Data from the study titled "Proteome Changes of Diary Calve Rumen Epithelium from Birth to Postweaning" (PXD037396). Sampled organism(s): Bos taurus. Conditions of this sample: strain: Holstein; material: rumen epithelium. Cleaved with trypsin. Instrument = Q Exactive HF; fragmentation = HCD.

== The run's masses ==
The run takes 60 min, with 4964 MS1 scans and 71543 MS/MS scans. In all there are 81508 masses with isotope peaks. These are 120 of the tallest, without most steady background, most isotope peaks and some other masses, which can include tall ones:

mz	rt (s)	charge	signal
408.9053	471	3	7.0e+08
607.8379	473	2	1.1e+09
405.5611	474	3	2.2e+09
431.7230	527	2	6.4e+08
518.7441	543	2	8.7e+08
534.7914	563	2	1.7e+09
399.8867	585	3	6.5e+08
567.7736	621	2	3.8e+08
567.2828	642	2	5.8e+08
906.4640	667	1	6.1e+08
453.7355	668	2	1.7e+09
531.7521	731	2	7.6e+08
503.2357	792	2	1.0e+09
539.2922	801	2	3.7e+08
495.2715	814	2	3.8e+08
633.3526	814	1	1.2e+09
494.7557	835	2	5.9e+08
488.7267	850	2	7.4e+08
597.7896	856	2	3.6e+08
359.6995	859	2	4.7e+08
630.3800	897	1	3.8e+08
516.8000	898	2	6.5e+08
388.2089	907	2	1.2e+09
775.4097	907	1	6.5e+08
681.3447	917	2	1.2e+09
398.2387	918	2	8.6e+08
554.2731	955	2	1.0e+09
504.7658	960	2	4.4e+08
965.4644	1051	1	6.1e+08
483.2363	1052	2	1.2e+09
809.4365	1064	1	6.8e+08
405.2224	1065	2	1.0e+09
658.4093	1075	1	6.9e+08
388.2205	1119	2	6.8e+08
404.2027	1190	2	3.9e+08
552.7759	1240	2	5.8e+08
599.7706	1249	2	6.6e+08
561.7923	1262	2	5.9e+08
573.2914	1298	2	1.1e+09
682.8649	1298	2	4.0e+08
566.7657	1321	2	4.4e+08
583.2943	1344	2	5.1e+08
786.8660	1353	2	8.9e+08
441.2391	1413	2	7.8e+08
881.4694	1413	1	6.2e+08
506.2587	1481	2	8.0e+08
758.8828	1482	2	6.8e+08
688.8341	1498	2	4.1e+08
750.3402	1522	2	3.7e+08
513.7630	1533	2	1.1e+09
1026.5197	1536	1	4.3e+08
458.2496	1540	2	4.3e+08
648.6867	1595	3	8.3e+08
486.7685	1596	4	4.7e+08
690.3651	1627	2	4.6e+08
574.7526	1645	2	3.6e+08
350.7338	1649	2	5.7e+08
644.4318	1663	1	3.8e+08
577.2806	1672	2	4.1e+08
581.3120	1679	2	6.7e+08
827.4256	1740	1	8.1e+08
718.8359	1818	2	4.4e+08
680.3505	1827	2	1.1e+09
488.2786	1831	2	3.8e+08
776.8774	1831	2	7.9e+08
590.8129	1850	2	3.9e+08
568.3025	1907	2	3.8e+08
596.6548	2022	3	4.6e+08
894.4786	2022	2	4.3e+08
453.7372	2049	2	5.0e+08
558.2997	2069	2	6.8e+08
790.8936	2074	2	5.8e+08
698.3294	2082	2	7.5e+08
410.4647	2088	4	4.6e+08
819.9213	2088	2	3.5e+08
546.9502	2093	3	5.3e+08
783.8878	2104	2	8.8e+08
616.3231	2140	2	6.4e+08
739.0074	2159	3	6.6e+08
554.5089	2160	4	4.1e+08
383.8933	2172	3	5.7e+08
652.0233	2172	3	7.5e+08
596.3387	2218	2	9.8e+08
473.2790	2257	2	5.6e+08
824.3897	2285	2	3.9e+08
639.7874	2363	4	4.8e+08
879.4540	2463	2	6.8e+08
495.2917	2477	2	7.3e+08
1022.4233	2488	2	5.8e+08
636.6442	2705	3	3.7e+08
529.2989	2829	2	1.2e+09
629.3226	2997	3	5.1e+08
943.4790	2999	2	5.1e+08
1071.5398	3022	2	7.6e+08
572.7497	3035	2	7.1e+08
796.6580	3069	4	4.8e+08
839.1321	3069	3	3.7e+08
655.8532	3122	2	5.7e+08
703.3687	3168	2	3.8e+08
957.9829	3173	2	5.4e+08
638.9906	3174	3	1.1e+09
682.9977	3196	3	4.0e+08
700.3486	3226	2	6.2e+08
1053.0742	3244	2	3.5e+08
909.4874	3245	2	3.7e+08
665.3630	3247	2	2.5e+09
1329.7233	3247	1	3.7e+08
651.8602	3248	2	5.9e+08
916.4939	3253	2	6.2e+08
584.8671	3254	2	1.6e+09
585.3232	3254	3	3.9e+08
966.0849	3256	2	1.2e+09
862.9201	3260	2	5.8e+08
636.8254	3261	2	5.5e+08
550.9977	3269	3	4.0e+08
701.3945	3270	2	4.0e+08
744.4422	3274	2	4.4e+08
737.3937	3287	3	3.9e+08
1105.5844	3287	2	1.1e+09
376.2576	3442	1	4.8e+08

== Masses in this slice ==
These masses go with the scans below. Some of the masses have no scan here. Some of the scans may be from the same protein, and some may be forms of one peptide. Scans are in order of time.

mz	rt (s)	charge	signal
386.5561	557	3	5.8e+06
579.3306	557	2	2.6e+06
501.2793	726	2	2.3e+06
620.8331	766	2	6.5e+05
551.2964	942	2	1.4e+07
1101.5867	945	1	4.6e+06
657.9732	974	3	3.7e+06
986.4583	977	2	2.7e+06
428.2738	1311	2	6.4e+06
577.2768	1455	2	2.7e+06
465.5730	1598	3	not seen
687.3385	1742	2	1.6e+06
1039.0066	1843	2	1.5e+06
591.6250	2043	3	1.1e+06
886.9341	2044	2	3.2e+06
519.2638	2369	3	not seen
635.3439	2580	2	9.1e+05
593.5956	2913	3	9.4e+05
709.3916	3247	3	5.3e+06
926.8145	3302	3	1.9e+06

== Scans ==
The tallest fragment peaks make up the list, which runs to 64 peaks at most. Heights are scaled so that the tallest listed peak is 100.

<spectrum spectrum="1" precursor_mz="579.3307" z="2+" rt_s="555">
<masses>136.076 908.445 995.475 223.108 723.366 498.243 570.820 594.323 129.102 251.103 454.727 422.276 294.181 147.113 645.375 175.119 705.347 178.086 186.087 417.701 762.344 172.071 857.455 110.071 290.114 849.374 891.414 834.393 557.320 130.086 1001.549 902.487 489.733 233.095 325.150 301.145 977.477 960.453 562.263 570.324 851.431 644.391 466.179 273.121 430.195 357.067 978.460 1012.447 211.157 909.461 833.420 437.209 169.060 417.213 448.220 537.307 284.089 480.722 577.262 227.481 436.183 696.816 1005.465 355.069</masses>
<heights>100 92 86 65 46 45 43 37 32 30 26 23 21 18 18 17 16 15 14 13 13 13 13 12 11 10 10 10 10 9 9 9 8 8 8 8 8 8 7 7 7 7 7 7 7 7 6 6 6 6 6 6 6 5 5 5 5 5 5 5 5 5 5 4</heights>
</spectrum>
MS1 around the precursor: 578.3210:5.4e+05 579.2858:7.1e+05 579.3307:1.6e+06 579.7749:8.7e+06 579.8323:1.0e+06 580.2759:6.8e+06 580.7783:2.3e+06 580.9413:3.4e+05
Sequence: RVFLQHTTR
ID confidence: good
Source protein: Endoplasmic reticulum metallopeptidase 1 (ERMP1, F1MI95)
Marked peaks: 570.820 p-NH3++; 175.119 y(1); 110.071 immonium H; 1001.549 y(8); 902.487 y(7); 570.324 p-H2O++; 644.391 b(5)

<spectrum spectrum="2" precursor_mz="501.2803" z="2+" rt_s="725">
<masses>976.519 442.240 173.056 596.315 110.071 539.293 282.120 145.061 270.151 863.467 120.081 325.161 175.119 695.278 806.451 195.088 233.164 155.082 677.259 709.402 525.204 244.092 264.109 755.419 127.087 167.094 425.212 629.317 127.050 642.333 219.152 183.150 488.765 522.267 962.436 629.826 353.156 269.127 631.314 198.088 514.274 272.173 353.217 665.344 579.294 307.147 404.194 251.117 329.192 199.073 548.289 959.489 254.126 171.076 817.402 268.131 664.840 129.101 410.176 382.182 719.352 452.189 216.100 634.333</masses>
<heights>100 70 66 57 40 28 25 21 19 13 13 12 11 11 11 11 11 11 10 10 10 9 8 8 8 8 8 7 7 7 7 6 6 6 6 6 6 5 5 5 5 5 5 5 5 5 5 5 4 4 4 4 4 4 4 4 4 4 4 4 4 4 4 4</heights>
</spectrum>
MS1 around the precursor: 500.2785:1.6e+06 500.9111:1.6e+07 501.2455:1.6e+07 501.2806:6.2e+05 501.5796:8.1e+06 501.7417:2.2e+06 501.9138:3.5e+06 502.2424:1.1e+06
Sequence: VFLQHTTR
ID confidence: good
Source protein: Endoplasmic reticulum metallopeptidase 1 (ERMP1, F1MI95)
Marked peaks: 110.071 immonium H; 120.081 immonium F; 175.119 y(1); 755.419 y(6); 642.333 y(5); 219.152 a(2); 514.274 y(4)

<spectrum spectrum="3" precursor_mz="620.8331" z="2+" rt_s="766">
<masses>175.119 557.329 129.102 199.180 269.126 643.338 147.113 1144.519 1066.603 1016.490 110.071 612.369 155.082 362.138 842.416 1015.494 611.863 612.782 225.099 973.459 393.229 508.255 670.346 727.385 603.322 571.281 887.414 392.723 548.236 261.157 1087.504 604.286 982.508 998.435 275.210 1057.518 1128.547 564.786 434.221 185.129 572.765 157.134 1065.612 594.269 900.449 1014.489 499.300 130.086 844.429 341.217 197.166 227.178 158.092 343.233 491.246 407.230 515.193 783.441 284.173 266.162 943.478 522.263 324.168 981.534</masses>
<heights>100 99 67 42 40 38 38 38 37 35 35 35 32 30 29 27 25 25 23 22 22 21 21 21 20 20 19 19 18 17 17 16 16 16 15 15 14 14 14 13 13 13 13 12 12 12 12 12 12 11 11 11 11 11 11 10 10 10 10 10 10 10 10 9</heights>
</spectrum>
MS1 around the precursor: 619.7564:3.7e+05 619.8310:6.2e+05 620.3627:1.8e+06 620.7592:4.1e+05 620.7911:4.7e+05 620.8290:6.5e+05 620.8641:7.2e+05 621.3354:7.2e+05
Sequence: no reliable match

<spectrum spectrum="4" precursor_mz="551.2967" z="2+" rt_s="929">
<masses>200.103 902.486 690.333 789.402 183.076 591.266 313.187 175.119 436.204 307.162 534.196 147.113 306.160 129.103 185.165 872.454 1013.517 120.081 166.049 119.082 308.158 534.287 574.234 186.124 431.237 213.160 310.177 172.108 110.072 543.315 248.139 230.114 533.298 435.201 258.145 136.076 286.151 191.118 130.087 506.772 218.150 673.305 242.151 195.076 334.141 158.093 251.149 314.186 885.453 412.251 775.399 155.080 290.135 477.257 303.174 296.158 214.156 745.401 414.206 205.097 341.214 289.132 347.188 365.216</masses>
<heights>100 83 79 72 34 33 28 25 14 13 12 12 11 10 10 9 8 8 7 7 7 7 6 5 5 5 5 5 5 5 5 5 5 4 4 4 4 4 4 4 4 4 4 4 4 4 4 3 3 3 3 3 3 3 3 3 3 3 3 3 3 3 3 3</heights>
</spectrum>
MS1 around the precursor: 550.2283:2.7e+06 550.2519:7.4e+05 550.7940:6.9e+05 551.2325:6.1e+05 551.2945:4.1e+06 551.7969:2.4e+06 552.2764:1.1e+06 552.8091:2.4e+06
Sequence: AQLVVC[+57.0215]QQR
ID confidence: firm
Source protein: Peptidyl-prolyl cis-trans isomerase FKBP4 (FKBP4, Q9TRY0)
Marked peaks: 200.103 b(2); 902.486 y(7); 690.333 y(5); 789.402 y(6); 183.076 b(2)-NH3; 591.266 y(4); 313.187 b(3); 175.119 y(1); 185.165 internal-LV-CO; 1013.517 y(8)-NH3; 574.234 y(4)-NH3; 431.237 y(3); 213.160 internal-LV; 172.108 a(2); 286.151 y(2)-NH3; 673.305 y(5)-NH3; 242.151 internal-QL; 158.093 y(1)-NH3; 885.453 y(7)-NH3; 412.251 b(4); 303.174 y(2); 296.158 b(3)-NH3; 214.156 internal-QL-CO; 414.206 y(3)-NH3

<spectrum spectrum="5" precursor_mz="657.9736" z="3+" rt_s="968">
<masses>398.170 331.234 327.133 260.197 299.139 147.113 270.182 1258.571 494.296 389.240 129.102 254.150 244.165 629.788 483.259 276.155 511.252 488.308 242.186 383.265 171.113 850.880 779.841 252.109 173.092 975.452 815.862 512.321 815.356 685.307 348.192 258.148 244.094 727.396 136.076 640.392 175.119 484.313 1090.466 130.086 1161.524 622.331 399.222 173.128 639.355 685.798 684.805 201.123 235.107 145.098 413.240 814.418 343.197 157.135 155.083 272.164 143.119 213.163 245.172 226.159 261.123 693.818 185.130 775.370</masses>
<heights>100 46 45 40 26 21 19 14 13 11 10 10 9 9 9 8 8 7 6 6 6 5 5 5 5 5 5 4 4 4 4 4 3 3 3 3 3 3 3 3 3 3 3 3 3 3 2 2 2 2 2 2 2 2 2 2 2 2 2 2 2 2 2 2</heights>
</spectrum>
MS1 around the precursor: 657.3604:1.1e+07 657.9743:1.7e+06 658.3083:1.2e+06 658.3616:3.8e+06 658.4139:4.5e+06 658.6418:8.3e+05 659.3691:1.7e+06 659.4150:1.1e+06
Sequence: ATVAAGDQPADAEMRDEPK
ID confidence: firm
Source protein: Peptidyl-prolyl cis-trans isomerase FKBP4 (FKBP4, Q9TRY0)
Marked peaks: 147.113 y(1); 1258.571 y(11); 129.102 y(1)-H2O; 254.150 b(3)-H2O; 244.165 y(2); 629.788 y(11)++; 850.880 y(16)++; 779.841 y(14)++; 173.092 b(2); 975.452 y(8); 815.862 y(15)++ 13C; 815.356 y(15)++; 685.307 y(12)-NH3++; 244.094 internal-AGD; 130.086 y(1)-NH3; 1161.524 y(10); 684.805 y(12)-H2O++; 145.098 a(2); 343.197 b(4); 155.083 b(2)-H2O; 272.164 b(3); 693.818 y(12)++; 775.370 y(6)

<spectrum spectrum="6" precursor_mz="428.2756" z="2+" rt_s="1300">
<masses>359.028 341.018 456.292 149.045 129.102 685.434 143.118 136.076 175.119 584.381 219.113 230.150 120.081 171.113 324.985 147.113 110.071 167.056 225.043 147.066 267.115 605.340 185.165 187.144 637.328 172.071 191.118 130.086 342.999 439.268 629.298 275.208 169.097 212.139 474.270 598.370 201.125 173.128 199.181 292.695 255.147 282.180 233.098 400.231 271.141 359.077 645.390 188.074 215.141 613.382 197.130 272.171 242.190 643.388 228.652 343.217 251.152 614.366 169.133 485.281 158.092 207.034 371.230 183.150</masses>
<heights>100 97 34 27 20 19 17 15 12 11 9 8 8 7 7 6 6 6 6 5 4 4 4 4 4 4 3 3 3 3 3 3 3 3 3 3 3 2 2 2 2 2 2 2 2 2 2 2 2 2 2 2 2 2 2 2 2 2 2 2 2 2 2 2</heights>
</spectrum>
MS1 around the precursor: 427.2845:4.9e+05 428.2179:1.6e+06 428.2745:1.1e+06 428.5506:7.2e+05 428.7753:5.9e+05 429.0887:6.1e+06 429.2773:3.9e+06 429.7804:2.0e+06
Sequence: KAKQKPR
ID confidence: fair
Source protein: Diacylglycerol kinase (DGKQ, E1BGA9), if the peptide is right
Marked peaks: 456.292 b(4); 175.119 y(1); 584.381 b(5); 439.268 b(4)-NH3; 292.695 b(5)++; 255.147 y(2)-NH3; 272.171 y(2); 228.652 b(4)++; 158.092 y(1)-NH3

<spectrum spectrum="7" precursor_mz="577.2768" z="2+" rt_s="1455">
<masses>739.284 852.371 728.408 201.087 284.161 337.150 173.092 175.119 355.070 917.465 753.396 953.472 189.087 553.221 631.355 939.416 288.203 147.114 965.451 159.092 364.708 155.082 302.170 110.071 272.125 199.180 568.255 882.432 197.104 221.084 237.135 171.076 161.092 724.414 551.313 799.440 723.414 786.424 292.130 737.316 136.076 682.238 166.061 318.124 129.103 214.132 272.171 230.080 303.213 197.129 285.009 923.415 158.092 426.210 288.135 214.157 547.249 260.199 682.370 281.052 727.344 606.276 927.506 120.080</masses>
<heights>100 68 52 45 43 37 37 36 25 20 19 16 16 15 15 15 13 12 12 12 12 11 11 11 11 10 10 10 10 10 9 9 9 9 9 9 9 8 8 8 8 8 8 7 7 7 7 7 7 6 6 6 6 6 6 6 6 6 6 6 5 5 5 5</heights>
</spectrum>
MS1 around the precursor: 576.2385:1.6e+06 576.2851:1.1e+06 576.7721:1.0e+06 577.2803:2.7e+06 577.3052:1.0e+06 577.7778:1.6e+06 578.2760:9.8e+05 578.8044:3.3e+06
Sequence: AEAEAMYQIK
ID confidence: good
Source protein: Keratin, type II cytoskeletal 8 (KRT8, P05786) (or a close relative)
Marked peaks: 201.087 b(2); 173.092 a(2); 753.396 y(6); 953.472 y(8); 147.114 y(1); 272.125 b(3); 882.432 y(7); 551.313 y(4); 136.076 immonium Y; 129.103 y(1)-H2O; 260.199 y(2); 682.370 y(5)

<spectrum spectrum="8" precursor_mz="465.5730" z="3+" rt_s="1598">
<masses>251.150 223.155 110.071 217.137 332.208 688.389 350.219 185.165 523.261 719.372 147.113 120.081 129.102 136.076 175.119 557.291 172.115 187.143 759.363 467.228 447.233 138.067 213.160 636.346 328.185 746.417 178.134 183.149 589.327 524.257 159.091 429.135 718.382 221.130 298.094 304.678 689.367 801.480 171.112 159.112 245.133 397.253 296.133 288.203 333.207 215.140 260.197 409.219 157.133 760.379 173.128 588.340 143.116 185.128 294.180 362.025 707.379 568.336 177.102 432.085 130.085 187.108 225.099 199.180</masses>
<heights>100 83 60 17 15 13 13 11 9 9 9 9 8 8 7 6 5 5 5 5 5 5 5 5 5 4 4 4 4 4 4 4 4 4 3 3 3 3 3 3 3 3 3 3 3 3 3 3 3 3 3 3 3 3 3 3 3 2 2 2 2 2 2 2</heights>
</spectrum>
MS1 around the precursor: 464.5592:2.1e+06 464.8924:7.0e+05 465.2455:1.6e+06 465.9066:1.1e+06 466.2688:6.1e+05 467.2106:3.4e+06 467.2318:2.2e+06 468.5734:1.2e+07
Sequence: ASHLNLAMC[+57.0215]HLK
ID confidence: firm
Source protein: Peptidyl-prolyl cis-trans isomerase FKBP4 (FKBP4, Q9TRY0)
Marked peaks: 110.071 immonium H; 523.261 b(5); 147.113 y(1); 129.102 y(1)-H2O; 557.291 y(4); 759.363 y(6); 636.346 b(6); 429.135 internal-MC[+57.0215]H; 689.367 b(7)-H2O; 397.253 y(3); 296.133 b(3); 260.197 y(2); 409.219 b(4); 707.379 b(7); 130.085 y(1)-NH3

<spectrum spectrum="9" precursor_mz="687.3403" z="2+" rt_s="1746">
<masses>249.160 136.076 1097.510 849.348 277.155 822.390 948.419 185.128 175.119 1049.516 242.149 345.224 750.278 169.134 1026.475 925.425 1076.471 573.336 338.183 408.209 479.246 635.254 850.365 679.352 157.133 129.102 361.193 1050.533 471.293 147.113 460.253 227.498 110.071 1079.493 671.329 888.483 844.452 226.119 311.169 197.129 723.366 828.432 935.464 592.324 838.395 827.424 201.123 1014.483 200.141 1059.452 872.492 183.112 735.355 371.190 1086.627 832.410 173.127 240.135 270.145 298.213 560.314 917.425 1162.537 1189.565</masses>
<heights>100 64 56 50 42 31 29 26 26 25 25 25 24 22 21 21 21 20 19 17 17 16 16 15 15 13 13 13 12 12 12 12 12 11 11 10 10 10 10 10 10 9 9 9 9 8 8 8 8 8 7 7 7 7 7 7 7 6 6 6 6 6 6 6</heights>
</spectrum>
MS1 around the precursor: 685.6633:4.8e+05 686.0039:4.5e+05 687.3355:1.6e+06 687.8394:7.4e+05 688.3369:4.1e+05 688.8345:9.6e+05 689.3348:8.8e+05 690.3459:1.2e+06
Sequence: YLATSDMLASSSK
ID confidence: good
Source protein: Endoplasmic reticulum metallopeptidase 1 (ERMP1, F1MI95)
Marked peaks: 249.160 a(2); 136.076 immonium Y; 1097.510 y(11); 277.155 b(2); 1026.475 y(10); 925.425 y(9); 408.209 y(4); 479.246 y(5); 129.102 y(1)-H2O; 147.113 y(1); 1079.493 y(11)-H2O; 723.366 y(7); 592.324 y(6); 838.395 y(8)

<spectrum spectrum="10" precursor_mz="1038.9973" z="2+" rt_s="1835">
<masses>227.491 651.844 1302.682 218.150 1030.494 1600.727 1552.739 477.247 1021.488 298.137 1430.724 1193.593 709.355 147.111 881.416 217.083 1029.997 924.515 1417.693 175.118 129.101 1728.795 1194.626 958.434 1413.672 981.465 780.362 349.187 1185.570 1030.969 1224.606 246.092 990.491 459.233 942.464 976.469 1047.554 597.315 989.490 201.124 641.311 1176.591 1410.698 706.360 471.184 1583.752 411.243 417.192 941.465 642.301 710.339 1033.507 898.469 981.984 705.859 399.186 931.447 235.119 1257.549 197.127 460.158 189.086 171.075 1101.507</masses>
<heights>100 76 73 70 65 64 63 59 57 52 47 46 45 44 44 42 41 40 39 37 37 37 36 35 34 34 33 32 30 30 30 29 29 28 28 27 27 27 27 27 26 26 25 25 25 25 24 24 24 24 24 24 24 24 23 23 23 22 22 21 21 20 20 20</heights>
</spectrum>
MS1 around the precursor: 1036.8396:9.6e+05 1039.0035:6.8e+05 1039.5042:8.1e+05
Sequence: DTVTQDN[+0.9840]GIRPSSLDQMAK
ID confidence: firm
Source protein: Trifunctional enzyme subunit beta, mitochondrial (HADHB, O46629)
Marked peaks: 651.844 y(12)++; 1302.682 y(12); 218.150 y(2); 1030.494 p-NH3++; 1600.727 b(15); 477.247 y(4); 298.137 b(3)-H2O; 709.355 y(13)++; 147.111 y(1); 881.416 y(16)++; 217.083 b(2); 1029.997 p-H2O++; 1417.693 y(13); 129.101 y(1)-H2O; 1728.795 b(16); 981.465 y(18)++; 349.187 y(3); 459.233 y(4)-H2O; 976.469 y(9); 201.124 y(2)-NH3; 417.192 b(4); 399.186 b(4)-H2O; 189.086 a(2); 1101.507 b(10)

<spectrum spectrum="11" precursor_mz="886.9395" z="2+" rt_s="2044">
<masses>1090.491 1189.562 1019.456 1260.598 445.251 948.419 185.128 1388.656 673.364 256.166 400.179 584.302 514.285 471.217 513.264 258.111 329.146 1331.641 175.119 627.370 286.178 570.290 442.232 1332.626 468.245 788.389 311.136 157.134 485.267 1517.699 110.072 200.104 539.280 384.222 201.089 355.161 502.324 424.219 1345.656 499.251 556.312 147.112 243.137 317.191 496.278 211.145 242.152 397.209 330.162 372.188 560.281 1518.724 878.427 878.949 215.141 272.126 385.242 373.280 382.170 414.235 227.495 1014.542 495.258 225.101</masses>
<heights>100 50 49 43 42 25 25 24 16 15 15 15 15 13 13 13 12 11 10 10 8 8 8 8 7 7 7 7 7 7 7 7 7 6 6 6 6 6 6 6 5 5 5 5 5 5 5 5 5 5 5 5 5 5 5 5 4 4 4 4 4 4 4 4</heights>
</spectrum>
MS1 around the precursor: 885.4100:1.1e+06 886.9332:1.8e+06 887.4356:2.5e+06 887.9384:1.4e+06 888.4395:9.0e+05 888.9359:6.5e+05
Sequence: LAAEGAAVAAC[+57.0215]DLDGAAAR
ID confidence: firm
Source protein: (3R)-3-hydroxyacyl-CoA dehydrogenase (HSD17B8, A0AAF6DLJ3)
Marked peaks: 1090.491 y(11); 1189.562 y(12); 1019.456 y(10); 1260.598 y(13); 445.251 y(5); 948.419 y(9); 185.128 b(2); 1388.656 y(15); 673.364 y(7); 256.166 b(3); 584.302 b(7); 513.264 b(6); 258.111 internal-AEG; 329.146 internal-AAEG; 1331.641 y(14); 175.119 y(1); 442.232 b(5); 788.389 y(8); 157.134 a(2); 485.267 a(6); 1517.699 y(16); 200.104 internal-GAA; 201.089 internal-AE; 424.219 b(5)-H2O; 556.312 a(7); 317.191 y(3); 560.281 y(6); 878.427 p-NH3++; 272.126 internal-AAE; 414.235 a(5); 495.258 b(6)-H2O

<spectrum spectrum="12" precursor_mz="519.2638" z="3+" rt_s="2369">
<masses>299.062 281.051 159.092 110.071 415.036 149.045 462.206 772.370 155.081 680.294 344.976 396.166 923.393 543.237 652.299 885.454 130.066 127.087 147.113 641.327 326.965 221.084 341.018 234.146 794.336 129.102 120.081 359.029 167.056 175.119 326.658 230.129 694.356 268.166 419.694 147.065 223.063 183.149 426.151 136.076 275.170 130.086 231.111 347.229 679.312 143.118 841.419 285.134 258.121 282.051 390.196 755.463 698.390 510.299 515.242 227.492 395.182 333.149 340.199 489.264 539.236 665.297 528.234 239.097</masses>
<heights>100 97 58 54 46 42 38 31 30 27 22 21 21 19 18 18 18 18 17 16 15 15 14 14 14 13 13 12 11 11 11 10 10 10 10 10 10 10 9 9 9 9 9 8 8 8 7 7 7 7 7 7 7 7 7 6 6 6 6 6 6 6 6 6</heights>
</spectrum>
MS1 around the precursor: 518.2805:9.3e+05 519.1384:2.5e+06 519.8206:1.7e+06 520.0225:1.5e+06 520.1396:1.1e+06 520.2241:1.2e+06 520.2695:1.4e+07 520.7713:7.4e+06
Sequence: none found

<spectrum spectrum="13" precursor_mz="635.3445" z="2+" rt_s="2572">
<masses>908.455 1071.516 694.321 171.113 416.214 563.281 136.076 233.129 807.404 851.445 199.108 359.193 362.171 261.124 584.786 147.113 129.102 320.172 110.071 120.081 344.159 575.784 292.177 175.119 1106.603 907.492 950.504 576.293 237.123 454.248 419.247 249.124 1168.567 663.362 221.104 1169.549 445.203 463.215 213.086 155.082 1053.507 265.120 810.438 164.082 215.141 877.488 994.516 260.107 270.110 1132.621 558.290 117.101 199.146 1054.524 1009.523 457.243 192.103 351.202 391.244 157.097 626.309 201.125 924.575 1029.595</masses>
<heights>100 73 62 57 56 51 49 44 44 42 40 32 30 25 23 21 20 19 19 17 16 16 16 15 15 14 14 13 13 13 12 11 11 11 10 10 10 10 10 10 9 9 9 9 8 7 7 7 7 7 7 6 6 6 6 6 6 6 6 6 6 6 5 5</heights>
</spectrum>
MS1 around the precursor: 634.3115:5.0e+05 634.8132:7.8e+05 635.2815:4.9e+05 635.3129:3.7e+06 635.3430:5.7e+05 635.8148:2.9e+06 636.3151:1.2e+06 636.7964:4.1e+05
Sequence: no confident match
Seems to contain ions of: TPYTIMFGPDK, charge 2, m/z 635.31; its peaks: 147.113 y(1); 199.108 b(2); 359.193 y(3); 362.171 b(3); 416.214 y(4); 563.281 y(5); 694.321 y(6); 807.404 y(7); 908.455 y(8); 1071.516 y(9); 1168.567 y(10)

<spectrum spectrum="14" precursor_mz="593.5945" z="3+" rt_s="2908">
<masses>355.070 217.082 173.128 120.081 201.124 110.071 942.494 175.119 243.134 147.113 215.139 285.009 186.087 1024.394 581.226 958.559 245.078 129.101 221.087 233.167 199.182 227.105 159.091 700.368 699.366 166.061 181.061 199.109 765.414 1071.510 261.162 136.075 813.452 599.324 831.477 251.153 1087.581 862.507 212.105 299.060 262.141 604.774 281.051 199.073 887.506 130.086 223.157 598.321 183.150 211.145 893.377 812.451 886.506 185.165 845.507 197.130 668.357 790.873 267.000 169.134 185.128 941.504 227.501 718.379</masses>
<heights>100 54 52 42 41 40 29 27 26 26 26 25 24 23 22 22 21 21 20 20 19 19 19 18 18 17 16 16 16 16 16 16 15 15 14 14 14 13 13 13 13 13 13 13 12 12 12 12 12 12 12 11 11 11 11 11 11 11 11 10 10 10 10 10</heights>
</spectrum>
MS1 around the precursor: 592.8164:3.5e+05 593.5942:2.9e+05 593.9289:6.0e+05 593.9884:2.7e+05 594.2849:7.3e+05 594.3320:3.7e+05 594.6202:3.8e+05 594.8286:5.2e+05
Sequence: DEFLLHMSEDNWDK
ID confidence: good
Source protein: (3R)-3-hydroxyacyl-CoA dehydrogenase (HSD17B8, A0AAF6DLJ3)
Marked peaks: 217.082 a(2); 120.081 immonium F; 110.071 immonium H; 147.113 y(1); 1024.394 y(8); 581.226 y(9)++; 245.078 b(2); 129.101 y(1)-H2O; 159.091 immonium W; 262.141 y(2); 130.086 y(1)-NH3; 893.377 y(7)

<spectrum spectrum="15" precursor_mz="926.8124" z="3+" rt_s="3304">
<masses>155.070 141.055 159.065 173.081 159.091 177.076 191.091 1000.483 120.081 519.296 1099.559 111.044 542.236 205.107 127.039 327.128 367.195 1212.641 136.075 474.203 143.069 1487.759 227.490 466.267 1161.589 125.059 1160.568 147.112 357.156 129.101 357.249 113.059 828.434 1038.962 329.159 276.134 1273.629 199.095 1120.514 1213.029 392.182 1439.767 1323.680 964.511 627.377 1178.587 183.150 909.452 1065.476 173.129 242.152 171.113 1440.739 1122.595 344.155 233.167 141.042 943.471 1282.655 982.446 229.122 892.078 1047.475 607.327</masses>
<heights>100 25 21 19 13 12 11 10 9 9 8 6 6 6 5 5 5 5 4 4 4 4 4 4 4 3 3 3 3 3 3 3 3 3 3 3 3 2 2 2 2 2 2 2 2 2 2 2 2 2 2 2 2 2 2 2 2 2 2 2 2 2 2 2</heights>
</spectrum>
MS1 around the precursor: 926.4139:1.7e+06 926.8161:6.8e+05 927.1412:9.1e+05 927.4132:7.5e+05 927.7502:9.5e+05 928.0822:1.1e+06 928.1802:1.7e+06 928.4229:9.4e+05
Sequence: QSGAFLSTSEGLIFQLVGDATHPQFK
ID confidence: good
Source protein: Isochorismatase domain-containing protein 2 (ISOC2, Q32KX0)
Marked peaks: 1000.483 y(9); 120.081 immonium F; 519.296 y(4); 1099.559 y(10); 327.128 b(4)-NH3; 1212.641 y(11); 474.203 b(5)-NH3; 1487.759 y(13); 1160.568 b(12)-H2O; 147.112 y(1); 129.101 y(1)-H2O; 828.434 y(7); 1273.629 b(13)-H2O; 1323.680 y(12)-NH3; 1178.587 b(12); 1065.476 b(11); 344.155 b(4); 943.471 y(8); 1047.475 b(11)-H2O

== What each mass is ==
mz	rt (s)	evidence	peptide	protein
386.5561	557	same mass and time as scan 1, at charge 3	RVFLQHTTR	ERMP1
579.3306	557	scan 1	RVFLQHTTR	ERMP1
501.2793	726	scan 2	VFLQHTTR	ERMP1
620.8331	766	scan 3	unassigned	-
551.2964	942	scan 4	AQLVVC[+57.0215]QQR	FKBP4
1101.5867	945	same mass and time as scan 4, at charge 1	AQLVVC[+57.0215]QQR	FKBP4
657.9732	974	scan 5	ATVAAGDQPADAEMRDEPK	FKBP4
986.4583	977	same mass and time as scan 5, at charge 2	ATVAAGDQPADAEMRDEPK	FKBP4
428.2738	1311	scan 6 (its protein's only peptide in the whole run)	KAKQKPR (uncertain)	DGKQ, if the peptide is right (rests on one peptide)
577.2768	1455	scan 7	AEAEAMYQIK	KRT8 (or a close relative)
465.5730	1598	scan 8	ASHLNLAMC[+57.0215]HLK	FKBP4
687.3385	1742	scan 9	YLATSDMLASSSK	ERMP1
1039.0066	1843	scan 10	DTVTQDN[+0.9840]GIRPSSLDQMAK	HADHB
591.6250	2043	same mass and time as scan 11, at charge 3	LAAEGAAVAAC[+57.0215]DLDGAAAR	HSD17B8
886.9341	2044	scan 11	LAAEGAAVAAC[+57.0215]DLDGAAAR	HSD17B8
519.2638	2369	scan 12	unassigned	-
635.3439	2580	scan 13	unassigned	-
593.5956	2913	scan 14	DEFLLHMSEDNWDK	HSD17B8
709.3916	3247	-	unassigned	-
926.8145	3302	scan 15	QSGAFLSTSEGLIFQLVGDATHPQFK	ISOC2

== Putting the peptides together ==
- Scans 1, 2 and 9: 3 peptides of Endoplasmic reticulum metallopeptidase 1 (ERMP1, F1MI95). These scans cover residues 385-397 and 689-697 of its 908 residues.
- Scans 4, 5 and 8: 3 peptides of Peptidyl-prolyl cis-trans isomerase FKBP4 (FKBP4, Q9TRY0). These scans cover residues 320-331, 391-399 and 427-445 of its 459 residues.
- Scans 11 and 14: 2 peptides of (3R)-3-hydroxyacyl-CoA dehydrogenase (HSD17B8, A0AAF6DLJ3). These scans cover residues 29-47 and 107-120 of its 266 residues.